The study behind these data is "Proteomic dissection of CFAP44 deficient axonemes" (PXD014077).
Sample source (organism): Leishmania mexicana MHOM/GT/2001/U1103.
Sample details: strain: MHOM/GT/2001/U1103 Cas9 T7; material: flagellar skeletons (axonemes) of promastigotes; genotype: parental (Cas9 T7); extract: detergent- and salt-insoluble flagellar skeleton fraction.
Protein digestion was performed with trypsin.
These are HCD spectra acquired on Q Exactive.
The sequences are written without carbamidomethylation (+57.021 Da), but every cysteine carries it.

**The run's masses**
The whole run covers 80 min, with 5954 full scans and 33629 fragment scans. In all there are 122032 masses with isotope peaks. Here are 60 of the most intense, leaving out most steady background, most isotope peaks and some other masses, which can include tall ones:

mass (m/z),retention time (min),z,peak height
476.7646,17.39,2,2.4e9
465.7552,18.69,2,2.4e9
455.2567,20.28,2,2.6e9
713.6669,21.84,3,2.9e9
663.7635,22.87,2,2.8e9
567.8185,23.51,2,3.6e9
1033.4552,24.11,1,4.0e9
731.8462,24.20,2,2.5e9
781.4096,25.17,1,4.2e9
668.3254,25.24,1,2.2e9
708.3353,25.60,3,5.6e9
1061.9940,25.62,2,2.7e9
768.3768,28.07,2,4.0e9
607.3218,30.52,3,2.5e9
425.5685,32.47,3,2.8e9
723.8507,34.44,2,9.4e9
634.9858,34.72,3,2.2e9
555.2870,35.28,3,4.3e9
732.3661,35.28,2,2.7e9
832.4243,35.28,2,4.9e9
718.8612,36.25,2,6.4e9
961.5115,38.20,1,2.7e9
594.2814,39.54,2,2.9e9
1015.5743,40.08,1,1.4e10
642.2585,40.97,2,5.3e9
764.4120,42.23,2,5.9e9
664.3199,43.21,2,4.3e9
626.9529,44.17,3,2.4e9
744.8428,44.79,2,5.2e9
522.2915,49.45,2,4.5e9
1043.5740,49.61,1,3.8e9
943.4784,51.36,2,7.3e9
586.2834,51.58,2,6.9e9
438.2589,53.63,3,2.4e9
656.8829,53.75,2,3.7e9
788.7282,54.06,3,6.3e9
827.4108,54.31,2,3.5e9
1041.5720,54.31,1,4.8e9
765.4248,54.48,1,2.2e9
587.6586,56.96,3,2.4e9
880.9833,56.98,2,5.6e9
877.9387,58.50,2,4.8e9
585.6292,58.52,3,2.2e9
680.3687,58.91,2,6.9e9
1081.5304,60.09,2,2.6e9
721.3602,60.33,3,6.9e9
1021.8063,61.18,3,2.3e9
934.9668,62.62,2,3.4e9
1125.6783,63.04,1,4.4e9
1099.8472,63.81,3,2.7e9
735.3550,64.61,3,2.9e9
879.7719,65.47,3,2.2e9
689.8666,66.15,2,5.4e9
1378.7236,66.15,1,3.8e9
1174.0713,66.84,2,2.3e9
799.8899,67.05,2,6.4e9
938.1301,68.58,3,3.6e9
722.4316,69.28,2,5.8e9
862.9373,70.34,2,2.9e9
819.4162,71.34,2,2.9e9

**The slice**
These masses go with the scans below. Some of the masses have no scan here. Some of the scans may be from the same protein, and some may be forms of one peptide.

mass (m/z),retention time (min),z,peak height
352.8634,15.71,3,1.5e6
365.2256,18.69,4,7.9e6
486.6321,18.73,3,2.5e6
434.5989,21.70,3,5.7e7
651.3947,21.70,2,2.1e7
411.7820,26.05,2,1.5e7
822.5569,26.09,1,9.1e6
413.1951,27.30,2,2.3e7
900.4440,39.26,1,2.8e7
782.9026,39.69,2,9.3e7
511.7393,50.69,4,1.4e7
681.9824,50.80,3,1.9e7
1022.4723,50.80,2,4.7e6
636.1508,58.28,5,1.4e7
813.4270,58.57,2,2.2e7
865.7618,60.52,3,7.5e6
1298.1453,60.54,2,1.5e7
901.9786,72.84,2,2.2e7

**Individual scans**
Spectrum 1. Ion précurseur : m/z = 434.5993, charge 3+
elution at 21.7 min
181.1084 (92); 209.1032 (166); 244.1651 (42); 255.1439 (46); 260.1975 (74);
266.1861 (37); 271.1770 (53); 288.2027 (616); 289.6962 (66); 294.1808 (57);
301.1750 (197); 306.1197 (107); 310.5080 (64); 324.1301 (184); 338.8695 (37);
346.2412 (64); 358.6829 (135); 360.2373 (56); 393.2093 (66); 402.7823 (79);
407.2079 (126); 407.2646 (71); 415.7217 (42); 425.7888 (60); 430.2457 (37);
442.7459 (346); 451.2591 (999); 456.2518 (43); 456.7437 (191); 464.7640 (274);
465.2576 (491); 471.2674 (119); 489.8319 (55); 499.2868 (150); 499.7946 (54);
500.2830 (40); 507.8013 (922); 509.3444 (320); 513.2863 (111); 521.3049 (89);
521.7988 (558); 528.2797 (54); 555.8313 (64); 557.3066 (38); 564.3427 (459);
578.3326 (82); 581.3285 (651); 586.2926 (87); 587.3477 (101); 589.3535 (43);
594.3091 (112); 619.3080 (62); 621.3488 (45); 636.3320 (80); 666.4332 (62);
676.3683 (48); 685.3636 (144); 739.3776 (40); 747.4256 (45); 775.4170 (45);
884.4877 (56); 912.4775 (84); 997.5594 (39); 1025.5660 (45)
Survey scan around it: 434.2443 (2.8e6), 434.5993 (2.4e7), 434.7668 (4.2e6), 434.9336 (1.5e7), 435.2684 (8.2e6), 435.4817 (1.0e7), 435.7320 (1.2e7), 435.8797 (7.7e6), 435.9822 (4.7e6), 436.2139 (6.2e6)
Match: HADRRPPVLLK [very strong]
Protein: Putative 40S ribosomal protein S15 (LMXM_22_0420, E9AVM6)
Peak identities:
181.11 a2
209.10 b2
260.20 y2
294.18 int(PPV)
306.12 b3-H2O
324.13 b3
358.68 b6-NH3++
407.21 b7-NH3++
407.26 int(PPVL)
415.72 b7++
456.25 b8-H2O++
456.74 b8-NH3++
465.26 b8++
489.83 y8++
513.29 b9-NH3++
521.80 b9++
619.31 b5-NH3
636.33 b5
912.48 b8-NH3
1025.57 b9-NH3

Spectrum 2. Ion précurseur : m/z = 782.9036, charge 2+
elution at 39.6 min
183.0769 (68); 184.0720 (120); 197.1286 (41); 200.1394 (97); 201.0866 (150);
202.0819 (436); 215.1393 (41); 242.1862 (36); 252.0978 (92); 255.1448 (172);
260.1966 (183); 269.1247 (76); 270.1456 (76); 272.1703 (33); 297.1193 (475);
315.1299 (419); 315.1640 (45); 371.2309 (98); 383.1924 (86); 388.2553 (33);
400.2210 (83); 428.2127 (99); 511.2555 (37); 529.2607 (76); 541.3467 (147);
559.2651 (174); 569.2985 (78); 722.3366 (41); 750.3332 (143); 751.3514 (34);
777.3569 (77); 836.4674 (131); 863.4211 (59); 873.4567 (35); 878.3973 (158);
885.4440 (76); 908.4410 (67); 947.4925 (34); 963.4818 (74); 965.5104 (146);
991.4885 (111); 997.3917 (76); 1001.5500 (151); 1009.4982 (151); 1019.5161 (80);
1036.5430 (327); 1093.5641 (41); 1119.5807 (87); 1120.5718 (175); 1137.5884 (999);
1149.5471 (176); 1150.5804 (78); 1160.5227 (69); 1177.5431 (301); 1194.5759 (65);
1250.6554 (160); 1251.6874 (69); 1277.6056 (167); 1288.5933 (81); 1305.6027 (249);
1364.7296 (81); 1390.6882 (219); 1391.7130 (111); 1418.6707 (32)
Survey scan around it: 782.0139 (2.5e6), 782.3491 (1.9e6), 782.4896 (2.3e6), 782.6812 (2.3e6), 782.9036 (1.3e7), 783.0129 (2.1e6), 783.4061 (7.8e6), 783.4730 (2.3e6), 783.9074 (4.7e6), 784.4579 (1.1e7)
Match: [+42.0106]-ASNITAERYEQLK [very strong]
Protein: Putative 40S ribosomal protein S15 (LMXM_22_0420, E9AVM6)
Peak identities:
183.08 b2-H2O
184.07 int(SN-H2O)
197.13 int(IT-H2O)
201.09 b2
202.08 int(SN)
215.14 int(IT)
242.19 y2-H2O
260.20 y2
297.12 b3-H2O
315.13 b3
315.16 int(SNI)
371.23 y3-NH3
388.26 y3
400.22 a4
428.21 b4
511.26 b5-H2O
529.26 b5
569.30 y9++
836.47 y6
885.44 b8
947.49 y7-H2O
965.51 y7
1019.52 y8-NH3
1036.54 y8
1119.58 y9-H2O
1120.57 y9-NH3
1137.59 y9
1149.55 a10
1160.52 b10-NH3
1177.54 b10
1277.61 a11
1288.59 b11-NH3
1305.60 b11
1364.73 y11

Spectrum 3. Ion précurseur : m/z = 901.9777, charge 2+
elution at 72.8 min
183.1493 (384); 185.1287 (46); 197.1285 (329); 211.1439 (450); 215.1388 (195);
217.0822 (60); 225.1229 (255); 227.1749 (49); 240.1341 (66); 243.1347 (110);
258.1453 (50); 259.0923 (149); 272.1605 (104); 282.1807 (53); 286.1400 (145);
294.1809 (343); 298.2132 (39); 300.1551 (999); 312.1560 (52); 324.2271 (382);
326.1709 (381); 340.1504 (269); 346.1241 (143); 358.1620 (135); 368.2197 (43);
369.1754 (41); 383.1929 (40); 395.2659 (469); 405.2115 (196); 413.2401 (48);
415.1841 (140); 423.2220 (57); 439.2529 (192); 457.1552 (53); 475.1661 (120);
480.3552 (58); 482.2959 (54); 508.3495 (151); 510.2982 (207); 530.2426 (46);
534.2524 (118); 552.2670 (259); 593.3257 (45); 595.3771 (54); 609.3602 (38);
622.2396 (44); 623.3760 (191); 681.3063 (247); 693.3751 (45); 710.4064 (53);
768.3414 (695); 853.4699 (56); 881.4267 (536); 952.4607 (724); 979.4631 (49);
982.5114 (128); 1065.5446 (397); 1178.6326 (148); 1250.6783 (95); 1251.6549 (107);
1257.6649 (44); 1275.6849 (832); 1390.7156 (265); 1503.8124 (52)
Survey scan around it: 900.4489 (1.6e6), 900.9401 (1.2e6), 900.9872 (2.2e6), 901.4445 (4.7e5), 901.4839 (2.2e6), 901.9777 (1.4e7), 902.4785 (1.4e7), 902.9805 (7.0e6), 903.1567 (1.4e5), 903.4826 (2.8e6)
Match: GLEIDPLLALSEEEFK [very strong]
Protein: Putative 40S ribosomal protein S15 (LMXM_22_0420, E9AVM6)
Peak identities:
183.15 int(PL-CO)
185.13 int(LA)
211.14 int(PL)
215.14 int(LE-CO)
217.08 int(SE)
225.12 int(LE-H2O)
227.17 int(LL)
243.13 int(LE)
259.09 int(EE)
272.16 a3
294.18 y2
298.21 int(LLA)
300.16 b3
324.23 int(PLL)
326.17 int(IDP)
340.15 int(EID-H2O)
346.12 int(SEE)
358.16 int(EID)
395.27 int(PLLA)
405.21 y3-H2O
413.24 b4
423.22 y3
439.25 int(IDPL)
475.17 int(SEEE)
508.35 int(PLLAL)
534.25 y4-H2O
552.27 y4
681.31 y5
768.34 y6
881.43 y7
952.46 y8
1065.54 y9
1178.63 y10
1257.66 y11-H2O
1275.68 y11
1390.72 y12
1503.81 y13

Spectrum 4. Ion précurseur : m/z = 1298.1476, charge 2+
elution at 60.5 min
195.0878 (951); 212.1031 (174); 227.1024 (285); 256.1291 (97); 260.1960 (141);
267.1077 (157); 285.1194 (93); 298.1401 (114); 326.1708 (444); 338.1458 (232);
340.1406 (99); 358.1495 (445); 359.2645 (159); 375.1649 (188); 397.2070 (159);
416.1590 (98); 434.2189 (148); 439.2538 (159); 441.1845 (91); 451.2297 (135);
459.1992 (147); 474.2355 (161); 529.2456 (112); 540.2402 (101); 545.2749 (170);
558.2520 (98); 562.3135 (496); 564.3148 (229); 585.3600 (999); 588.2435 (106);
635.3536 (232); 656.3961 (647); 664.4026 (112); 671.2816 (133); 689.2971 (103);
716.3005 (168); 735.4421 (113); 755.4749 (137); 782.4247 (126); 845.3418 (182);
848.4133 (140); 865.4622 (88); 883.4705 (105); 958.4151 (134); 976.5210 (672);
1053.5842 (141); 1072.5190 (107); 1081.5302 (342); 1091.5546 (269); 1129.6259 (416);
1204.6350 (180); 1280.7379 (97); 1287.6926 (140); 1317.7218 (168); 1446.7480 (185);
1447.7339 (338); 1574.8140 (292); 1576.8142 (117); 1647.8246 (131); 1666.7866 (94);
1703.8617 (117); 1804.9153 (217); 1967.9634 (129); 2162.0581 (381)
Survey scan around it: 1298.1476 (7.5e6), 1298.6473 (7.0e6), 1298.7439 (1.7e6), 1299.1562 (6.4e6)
Match: SSVSGGTMLQTVCGTPNYVAPEVLK [strong]
Protein: non-specific serine/threonine protein kinase (LMXM_07_0900, E9ALA7)
Peak identities:
256.13 b3-H2O
260.20 y2
298.14 int(APE)
326.17 int(PEV)
359.26 y3
375.16 int(PNY)
397.21 int(VAPE)
416.16 int(CGTP)
439.25 int(PEVL)
474.24 int(TMLQ)
545.27 int(PNYVA)
558.25 b7-H2O
585.36 y5
656.40 y6
689.30 b8-H2O
755.47 y7
1129.63 y10
1287.69 y12
1447.73 y13
1647.82 y15

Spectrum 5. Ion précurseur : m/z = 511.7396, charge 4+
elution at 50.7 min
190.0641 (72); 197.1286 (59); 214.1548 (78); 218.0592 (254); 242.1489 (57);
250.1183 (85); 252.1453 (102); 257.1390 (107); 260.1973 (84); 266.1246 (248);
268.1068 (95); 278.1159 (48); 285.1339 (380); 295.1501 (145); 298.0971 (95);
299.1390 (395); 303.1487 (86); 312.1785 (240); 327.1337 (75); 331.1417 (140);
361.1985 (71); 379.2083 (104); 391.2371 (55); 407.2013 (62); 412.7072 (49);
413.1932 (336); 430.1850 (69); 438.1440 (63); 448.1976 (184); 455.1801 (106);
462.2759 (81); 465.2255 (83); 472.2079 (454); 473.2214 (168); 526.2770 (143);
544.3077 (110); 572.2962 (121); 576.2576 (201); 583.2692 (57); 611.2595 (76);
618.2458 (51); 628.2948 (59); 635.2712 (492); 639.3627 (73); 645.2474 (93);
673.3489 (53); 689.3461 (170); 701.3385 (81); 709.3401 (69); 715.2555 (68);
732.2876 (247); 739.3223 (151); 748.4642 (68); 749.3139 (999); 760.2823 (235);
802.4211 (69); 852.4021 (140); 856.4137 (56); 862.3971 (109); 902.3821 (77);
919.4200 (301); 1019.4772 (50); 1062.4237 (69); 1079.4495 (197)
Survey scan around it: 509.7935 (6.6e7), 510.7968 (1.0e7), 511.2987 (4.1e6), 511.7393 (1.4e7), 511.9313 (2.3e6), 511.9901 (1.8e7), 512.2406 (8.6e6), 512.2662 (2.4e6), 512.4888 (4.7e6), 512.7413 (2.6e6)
Match: YYFHQLICGINYCHR [very strong]
Protein: non-specific serine/threonine protein kinase (LMXM_07_0900, E9ALA7)
Peak identities:
190.06 int(CG-CO)
214.15 int(QL-CO)
218.06 int(CG)
242.15 int(QL)
250.12 int(NY-CO)
257.14 int(FH-CO)
266.12 int(HQ)
278.12 int(NY)
285.13 int(FH)
295.15 y2-NH3
298.10 int(CH)
299.14 a2
312.18 y2
327.13 b2
331.14 int(ICG)
379.21 int(HQL)
413.19 int(FHQ)
438.14 int(NYC)
448.20 int(YFH)
455.18 y3-NH3
472.21 y3
526.28 int(FHQL)
576.26 int(YFHQ)
583.27 a4
611.26 b4
618.25 y4-NH3
635.27 y4
732.29 y5-NH3
739.32 b5
749.31 y5
852.40 b6
862.40 y6
919.42 y7
1062.42 y8-NH3
1079.45 y8

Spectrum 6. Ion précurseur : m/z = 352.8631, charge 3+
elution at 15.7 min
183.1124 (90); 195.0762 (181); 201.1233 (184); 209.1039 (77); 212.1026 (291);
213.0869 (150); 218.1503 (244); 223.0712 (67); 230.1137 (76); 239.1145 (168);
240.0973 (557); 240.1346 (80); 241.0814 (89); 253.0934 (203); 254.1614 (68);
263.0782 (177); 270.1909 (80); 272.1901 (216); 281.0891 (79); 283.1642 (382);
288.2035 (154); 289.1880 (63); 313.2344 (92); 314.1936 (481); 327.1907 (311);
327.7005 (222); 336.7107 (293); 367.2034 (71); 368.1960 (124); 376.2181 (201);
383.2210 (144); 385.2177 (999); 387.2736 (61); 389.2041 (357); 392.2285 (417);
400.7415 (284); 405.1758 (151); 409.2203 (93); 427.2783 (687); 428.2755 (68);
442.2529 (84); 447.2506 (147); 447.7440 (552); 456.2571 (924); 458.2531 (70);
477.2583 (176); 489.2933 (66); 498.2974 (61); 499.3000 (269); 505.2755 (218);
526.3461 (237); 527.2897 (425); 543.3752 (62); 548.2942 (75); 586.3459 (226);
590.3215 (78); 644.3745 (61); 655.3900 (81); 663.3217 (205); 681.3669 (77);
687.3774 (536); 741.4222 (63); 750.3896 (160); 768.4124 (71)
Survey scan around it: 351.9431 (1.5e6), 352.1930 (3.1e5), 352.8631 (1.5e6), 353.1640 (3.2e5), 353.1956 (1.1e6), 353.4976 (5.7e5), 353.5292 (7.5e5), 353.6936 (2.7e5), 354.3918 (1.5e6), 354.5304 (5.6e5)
Match: no reliable match

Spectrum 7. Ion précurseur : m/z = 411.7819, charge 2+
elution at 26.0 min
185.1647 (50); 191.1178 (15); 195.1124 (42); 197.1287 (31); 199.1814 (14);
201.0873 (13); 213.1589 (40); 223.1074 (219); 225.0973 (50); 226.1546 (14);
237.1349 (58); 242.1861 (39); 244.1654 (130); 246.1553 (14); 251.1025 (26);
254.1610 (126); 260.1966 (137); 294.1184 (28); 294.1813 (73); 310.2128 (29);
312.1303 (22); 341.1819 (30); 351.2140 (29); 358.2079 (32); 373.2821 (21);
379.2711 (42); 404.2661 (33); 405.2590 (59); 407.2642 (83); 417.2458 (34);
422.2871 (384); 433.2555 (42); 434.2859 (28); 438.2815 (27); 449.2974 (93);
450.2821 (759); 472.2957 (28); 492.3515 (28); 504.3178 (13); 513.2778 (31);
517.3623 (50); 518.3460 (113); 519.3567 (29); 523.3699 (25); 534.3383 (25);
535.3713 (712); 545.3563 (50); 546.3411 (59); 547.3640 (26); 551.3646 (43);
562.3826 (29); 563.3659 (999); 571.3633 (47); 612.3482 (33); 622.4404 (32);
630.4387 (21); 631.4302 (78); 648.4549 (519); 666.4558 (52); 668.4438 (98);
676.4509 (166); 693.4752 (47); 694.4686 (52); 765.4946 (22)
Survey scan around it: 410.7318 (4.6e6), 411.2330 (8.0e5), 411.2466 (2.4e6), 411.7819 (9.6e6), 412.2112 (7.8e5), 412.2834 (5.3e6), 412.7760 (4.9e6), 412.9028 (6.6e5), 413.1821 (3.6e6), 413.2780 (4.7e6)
Match: RPPVLLK [very strong]
Protein: Putative 40S ribosomal protein S15 (LMXM_22_0420, E9AVM6)
Peak identities:
237.13 b2-NH3
242.19 y2-H2O
254.16 b2
260.20 y2
294.18 int(PPV)
310.21 int(PVL)
351.21 b3
373.28 y3
407.26 int(PPVL)
422.29 a4
433.26 b4-NH3
450.28 b4
535.37 a5
545.36 b5-H2O
546.34 b5-NH3
563.37 b5
648.45 a6
666.46 y6
676.45 b6

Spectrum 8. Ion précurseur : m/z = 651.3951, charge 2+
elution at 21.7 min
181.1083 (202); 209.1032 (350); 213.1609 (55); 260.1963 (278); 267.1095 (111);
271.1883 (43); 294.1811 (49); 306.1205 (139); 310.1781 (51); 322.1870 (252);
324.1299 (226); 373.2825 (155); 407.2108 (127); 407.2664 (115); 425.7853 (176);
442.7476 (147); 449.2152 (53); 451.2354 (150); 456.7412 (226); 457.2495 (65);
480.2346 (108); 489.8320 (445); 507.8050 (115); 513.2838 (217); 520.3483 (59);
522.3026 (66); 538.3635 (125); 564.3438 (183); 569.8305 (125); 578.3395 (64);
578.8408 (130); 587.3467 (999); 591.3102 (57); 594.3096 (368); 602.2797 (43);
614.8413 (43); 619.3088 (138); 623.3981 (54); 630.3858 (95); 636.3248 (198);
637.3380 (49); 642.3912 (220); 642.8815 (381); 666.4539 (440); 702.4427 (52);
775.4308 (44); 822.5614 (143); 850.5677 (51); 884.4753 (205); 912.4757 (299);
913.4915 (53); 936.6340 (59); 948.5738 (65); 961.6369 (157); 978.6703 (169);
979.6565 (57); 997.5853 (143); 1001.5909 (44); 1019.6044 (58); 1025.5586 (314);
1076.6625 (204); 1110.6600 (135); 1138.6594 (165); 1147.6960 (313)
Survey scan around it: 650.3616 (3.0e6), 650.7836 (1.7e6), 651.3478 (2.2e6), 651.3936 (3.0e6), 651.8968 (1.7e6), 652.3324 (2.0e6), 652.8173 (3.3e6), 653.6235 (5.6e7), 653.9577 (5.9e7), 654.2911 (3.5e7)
The same neutral mass as scan 1, in a different charge state and at about the same time. Recurring here: that scan's b2, b3, b5, y2 and y8++.
Match: HADRRPPVLLK [very strong]
Protein: Putative 40S ribosomal protein S15 (LMXM_22_0420, E9AVM6)
Peak identities:
181.11 a2
209.10 b2
213.16 int(VL)
260.20 y2
294.18 int(PPV)
306.12 b3-H2O
324.13 b3
373.28 y3
407.21 b7-NH3++
407.27 int(PPVL)
456.74 b8-NH3++
480.23 b4
489.83 y8++
513.28 b9-NH3++
520.35 int(PPVLL)
569.83 b10-NH3++
578.34 b10++
619.31 b5-NH3
636.32 b5
642.39 p-H2O++
642.88 p-NH3++
666.45 y6
822.56 y7
912.48 b8-NH3
961.64 y8-NH3
1025.56 b9-NH3
1076.66 y9-NH3
1138.66 b10-NH3
1147.70 y10-NH3

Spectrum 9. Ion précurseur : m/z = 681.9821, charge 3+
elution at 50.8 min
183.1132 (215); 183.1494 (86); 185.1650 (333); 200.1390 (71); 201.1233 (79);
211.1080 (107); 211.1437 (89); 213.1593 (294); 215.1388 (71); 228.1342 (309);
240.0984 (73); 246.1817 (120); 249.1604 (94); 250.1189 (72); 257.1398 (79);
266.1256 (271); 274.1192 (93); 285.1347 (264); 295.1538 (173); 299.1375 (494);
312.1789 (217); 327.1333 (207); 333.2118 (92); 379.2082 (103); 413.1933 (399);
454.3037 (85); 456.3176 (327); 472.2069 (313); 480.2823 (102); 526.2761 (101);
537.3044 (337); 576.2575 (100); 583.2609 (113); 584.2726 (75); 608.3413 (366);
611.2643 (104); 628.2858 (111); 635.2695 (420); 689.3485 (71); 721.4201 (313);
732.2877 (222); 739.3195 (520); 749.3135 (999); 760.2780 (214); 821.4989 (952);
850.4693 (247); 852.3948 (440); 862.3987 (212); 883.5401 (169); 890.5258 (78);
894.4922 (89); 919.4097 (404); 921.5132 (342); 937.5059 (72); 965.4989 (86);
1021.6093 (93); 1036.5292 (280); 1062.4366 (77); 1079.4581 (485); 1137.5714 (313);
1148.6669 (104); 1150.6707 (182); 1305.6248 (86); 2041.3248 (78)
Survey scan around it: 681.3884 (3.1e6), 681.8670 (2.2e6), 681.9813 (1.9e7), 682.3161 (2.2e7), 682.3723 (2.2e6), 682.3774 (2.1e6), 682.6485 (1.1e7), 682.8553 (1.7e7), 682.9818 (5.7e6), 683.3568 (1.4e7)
The same neutral mass as scan 5, at another charge and at about the same time. Shared peaks include scan 5's b6, y2, y3, y4, y5, y6, y7 and y8.
Match: YYFHQLICGINYCHR [very strong]
Protein: non-specific serine/threonine protein kinase (LMXM_07_0900, E9ALA7)
Peak identities:
295.15 y2-NH3
299.14 a2
312.18 y2
327.13 b2
379.21 int(HQL)
413.19 int(FHQ)
472.21 y3
526.28 int(FHQL)
576.26 int(YFHQ)
583.26 b9-NH3++
611.26 b4
635.27 y4
732.29 y5-NH3
739.32 b5
749.31 y5
852.39 b6
862.40 y6
919.41 y7
965.50 b7
1062.44 y8-NH3
1079.46 y8
1305.62 y10

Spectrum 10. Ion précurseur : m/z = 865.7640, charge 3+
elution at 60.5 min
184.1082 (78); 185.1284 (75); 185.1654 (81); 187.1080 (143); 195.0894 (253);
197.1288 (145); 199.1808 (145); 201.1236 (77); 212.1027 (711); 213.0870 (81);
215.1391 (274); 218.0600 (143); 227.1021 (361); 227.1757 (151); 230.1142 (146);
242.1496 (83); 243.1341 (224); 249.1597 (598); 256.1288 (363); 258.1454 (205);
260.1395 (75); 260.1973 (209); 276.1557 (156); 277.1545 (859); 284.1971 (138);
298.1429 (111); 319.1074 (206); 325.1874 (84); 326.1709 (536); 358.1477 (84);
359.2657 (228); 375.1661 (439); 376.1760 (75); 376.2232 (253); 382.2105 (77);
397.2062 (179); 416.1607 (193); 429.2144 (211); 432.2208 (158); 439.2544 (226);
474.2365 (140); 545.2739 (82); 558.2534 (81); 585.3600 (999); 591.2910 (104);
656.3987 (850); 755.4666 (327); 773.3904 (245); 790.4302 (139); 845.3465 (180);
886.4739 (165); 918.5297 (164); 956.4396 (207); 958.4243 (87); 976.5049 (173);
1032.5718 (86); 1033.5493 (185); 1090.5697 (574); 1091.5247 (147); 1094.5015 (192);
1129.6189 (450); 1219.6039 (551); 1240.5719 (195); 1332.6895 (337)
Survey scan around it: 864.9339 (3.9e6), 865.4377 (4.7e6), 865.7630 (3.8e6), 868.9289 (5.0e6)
Same neutral mass as scan 4, at another charge and at about the same time. The peaks in common include scan 4's y2, y3, y5, y6, y7 and y10.
Match: SSVSGGTMLQTVCGTPNYVAPEVLK [strong]
Protein: non-specific serine/threonine protein kinase (LMXM_07_0900, E9ALA7)
Peak identities:
256.13 b3-H2O
260.20 y2
319.11 int(CGT)
326.17 int(PEV)
359.27 y3
375.17 int(PNY)
397.21 int(VAPE)
416.16 int(CGTP)
439.25 int(PEVL)
474.24 int(TMLQ)
545.27 int(PNYVA)
558.25 b7-H2O
585.36 y5
656.40 y6
755.47 y7
918.53 y8
1032.57 y9
1129.62 y10

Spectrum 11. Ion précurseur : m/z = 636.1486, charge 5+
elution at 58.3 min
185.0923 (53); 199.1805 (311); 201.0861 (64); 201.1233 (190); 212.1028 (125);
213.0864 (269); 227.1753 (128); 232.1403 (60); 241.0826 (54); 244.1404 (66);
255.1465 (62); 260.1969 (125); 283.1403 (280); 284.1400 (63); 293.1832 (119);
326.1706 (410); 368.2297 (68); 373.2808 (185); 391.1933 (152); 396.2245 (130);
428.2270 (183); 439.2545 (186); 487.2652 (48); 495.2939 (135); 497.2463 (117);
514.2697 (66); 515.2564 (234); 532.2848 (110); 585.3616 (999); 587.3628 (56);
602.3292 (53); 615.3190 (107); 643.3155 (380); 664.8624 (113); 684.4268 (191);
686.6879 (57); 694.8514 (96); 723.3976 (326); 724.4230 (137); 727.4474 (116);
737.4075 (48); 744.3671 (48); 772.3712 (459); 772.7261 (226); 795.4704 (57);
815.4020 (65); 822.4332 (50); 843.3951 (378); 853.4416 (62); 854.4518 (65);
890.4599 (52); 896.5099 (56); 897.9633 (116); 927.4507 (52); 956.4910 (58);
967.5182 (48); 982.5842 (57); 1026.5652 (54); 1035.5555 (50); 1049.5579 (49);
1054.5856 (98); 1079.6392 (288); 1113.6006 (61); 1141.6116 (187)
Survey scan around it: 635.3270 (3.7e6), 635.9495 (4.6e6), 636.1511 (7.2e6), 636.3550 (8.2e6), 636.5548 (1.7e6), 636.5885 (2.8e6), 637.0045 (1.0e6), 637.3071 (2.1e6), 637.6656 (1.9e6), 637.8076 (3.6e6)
Match: unknown

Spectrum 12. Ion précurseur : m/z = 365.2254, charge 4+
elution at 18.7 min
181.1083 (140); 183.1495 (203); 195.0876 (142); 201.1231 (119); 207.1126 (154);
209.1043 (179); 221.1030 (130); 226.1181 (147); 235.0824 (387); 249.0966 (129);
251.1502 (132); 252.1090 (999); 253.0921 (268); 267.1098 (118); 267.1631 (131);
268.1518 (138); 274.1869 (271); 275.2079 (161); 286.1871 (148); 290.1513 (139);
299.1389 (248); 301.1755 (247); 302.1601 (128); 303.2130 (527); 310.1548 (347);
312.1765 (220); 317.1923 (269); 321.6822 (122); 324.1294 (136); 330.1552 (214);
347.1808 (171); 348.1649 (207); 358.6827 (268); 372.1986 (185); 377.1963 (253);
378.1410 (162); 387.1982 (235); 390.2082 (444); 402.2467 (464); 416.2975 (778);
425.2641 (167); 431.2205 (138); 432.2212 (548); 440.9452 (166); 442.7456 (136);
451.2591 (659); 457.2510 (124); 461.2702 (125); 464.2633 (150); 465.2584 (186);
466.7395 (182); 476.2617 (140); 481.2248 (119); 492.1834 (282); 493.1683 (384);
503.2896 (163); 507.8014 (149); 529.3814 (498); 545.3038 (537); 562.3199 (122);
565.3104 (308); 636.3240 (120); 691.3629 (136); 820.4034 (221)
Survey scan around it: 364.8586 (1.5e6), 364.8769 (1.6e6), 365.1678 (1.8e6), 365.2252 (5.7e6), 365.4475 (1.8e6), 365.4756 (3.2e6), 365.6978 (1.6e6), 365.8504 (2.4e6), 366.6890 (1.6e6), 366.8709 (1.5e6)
Against scan 1, this peptide measures about 156.10 Da heavier. Shared peaks include scan 1's b2, b3 and b8++. Shifted by that mass: that scan's y2 to 416.30 (y3 here).
Match: HADRRPPVLLKR [very strong]
Protein: Putative 40S ribosomal protein S15 (LMXM_22_0420, E9AVM6)
Peak identities:
181.11 a2
209.10 b2
286.19 y2-NH3
303.21 y2
310.15 b5-NH3++
324.13 b3
358.68 b6-NH3++
416.30 y3
440.95 y11+++
465.26 b8++
529.38 y4

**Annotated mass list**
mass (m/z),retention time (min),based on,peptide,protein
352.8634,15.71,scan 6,unlabelled,-
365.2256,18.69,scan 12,HADRRPPVLLKR,Putative 40S ribosomal protein S15 (E9AVM6)
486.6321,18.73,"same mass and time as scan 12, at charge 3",HADRRPPVLLKR,Putative 40S ribosomal protein S15 (E9AVM6)
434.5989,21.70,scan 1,HADRRPPVLLK,Putative 40S ribosomal protein S15 (E9AVM6)
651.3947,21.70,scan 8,HADRRPPVLLK,Putative 40S ribosomal protein S15 (E9AVM6)
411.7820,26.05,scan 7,RPPVLLK,Putative 40S ribosomal protein S15 (E9AVM6)
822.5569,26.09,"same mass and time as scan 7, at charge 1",RPPVLLK,Putative 40S ribosomal protein S15 (E9AVM6)
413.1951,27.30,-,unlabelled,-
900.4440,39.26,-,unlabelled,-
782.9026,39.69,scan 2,[+42.0106]-ASNITAERYEQLK,Putative 40S ribosomal protein S15 (E9AVM6)
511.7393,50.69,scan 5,YYFHQLICGINYCHR,non-specific serine/threonine protein kinase (E9ALA7)
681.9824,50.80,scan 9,YYFHQLICGINYCHR,non-specific serine/threonine protein kinase (E9ALA7)
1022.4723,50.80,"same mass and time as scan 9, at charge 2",YYFHQLICGINYCHR,non-specific serine/threonine protein kinase (E9ALA7)
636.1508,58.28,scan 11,unlabelled,-
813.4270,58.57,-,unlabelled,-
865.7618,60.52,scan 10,SSVSGGTMLQTVCGTPNYVAPEVLK,non-specific serine/threonine protein kinase (E9ALA7)
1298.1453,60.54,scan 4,SSVSGGTMLQTVCGTPNYVAPEVLK,non-specific serine/threonine protein kinase (E9ALA7)
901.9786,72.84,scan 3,GLEIDPLLALSEEEFK,Putative 40S ribosomal protein S15 (E9AVM6)

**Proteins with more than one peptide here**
- Scans 1, 2, 3, 7, 8 and 12: 5 peptides of Putative 40S ribosomal protein S15 (LMXM_22_0420, E9AVM6). These scans cover residues 2-14, 26-41 and 55-66 of its 152 residues.
- Scans 4, 5, 9 and 10: 2 peptides of non-specific serine/threonine protein kinase (LMXM_07_0900, E9ALA7). These scans cover residues 112-126 and 160-184 of its 296 residues.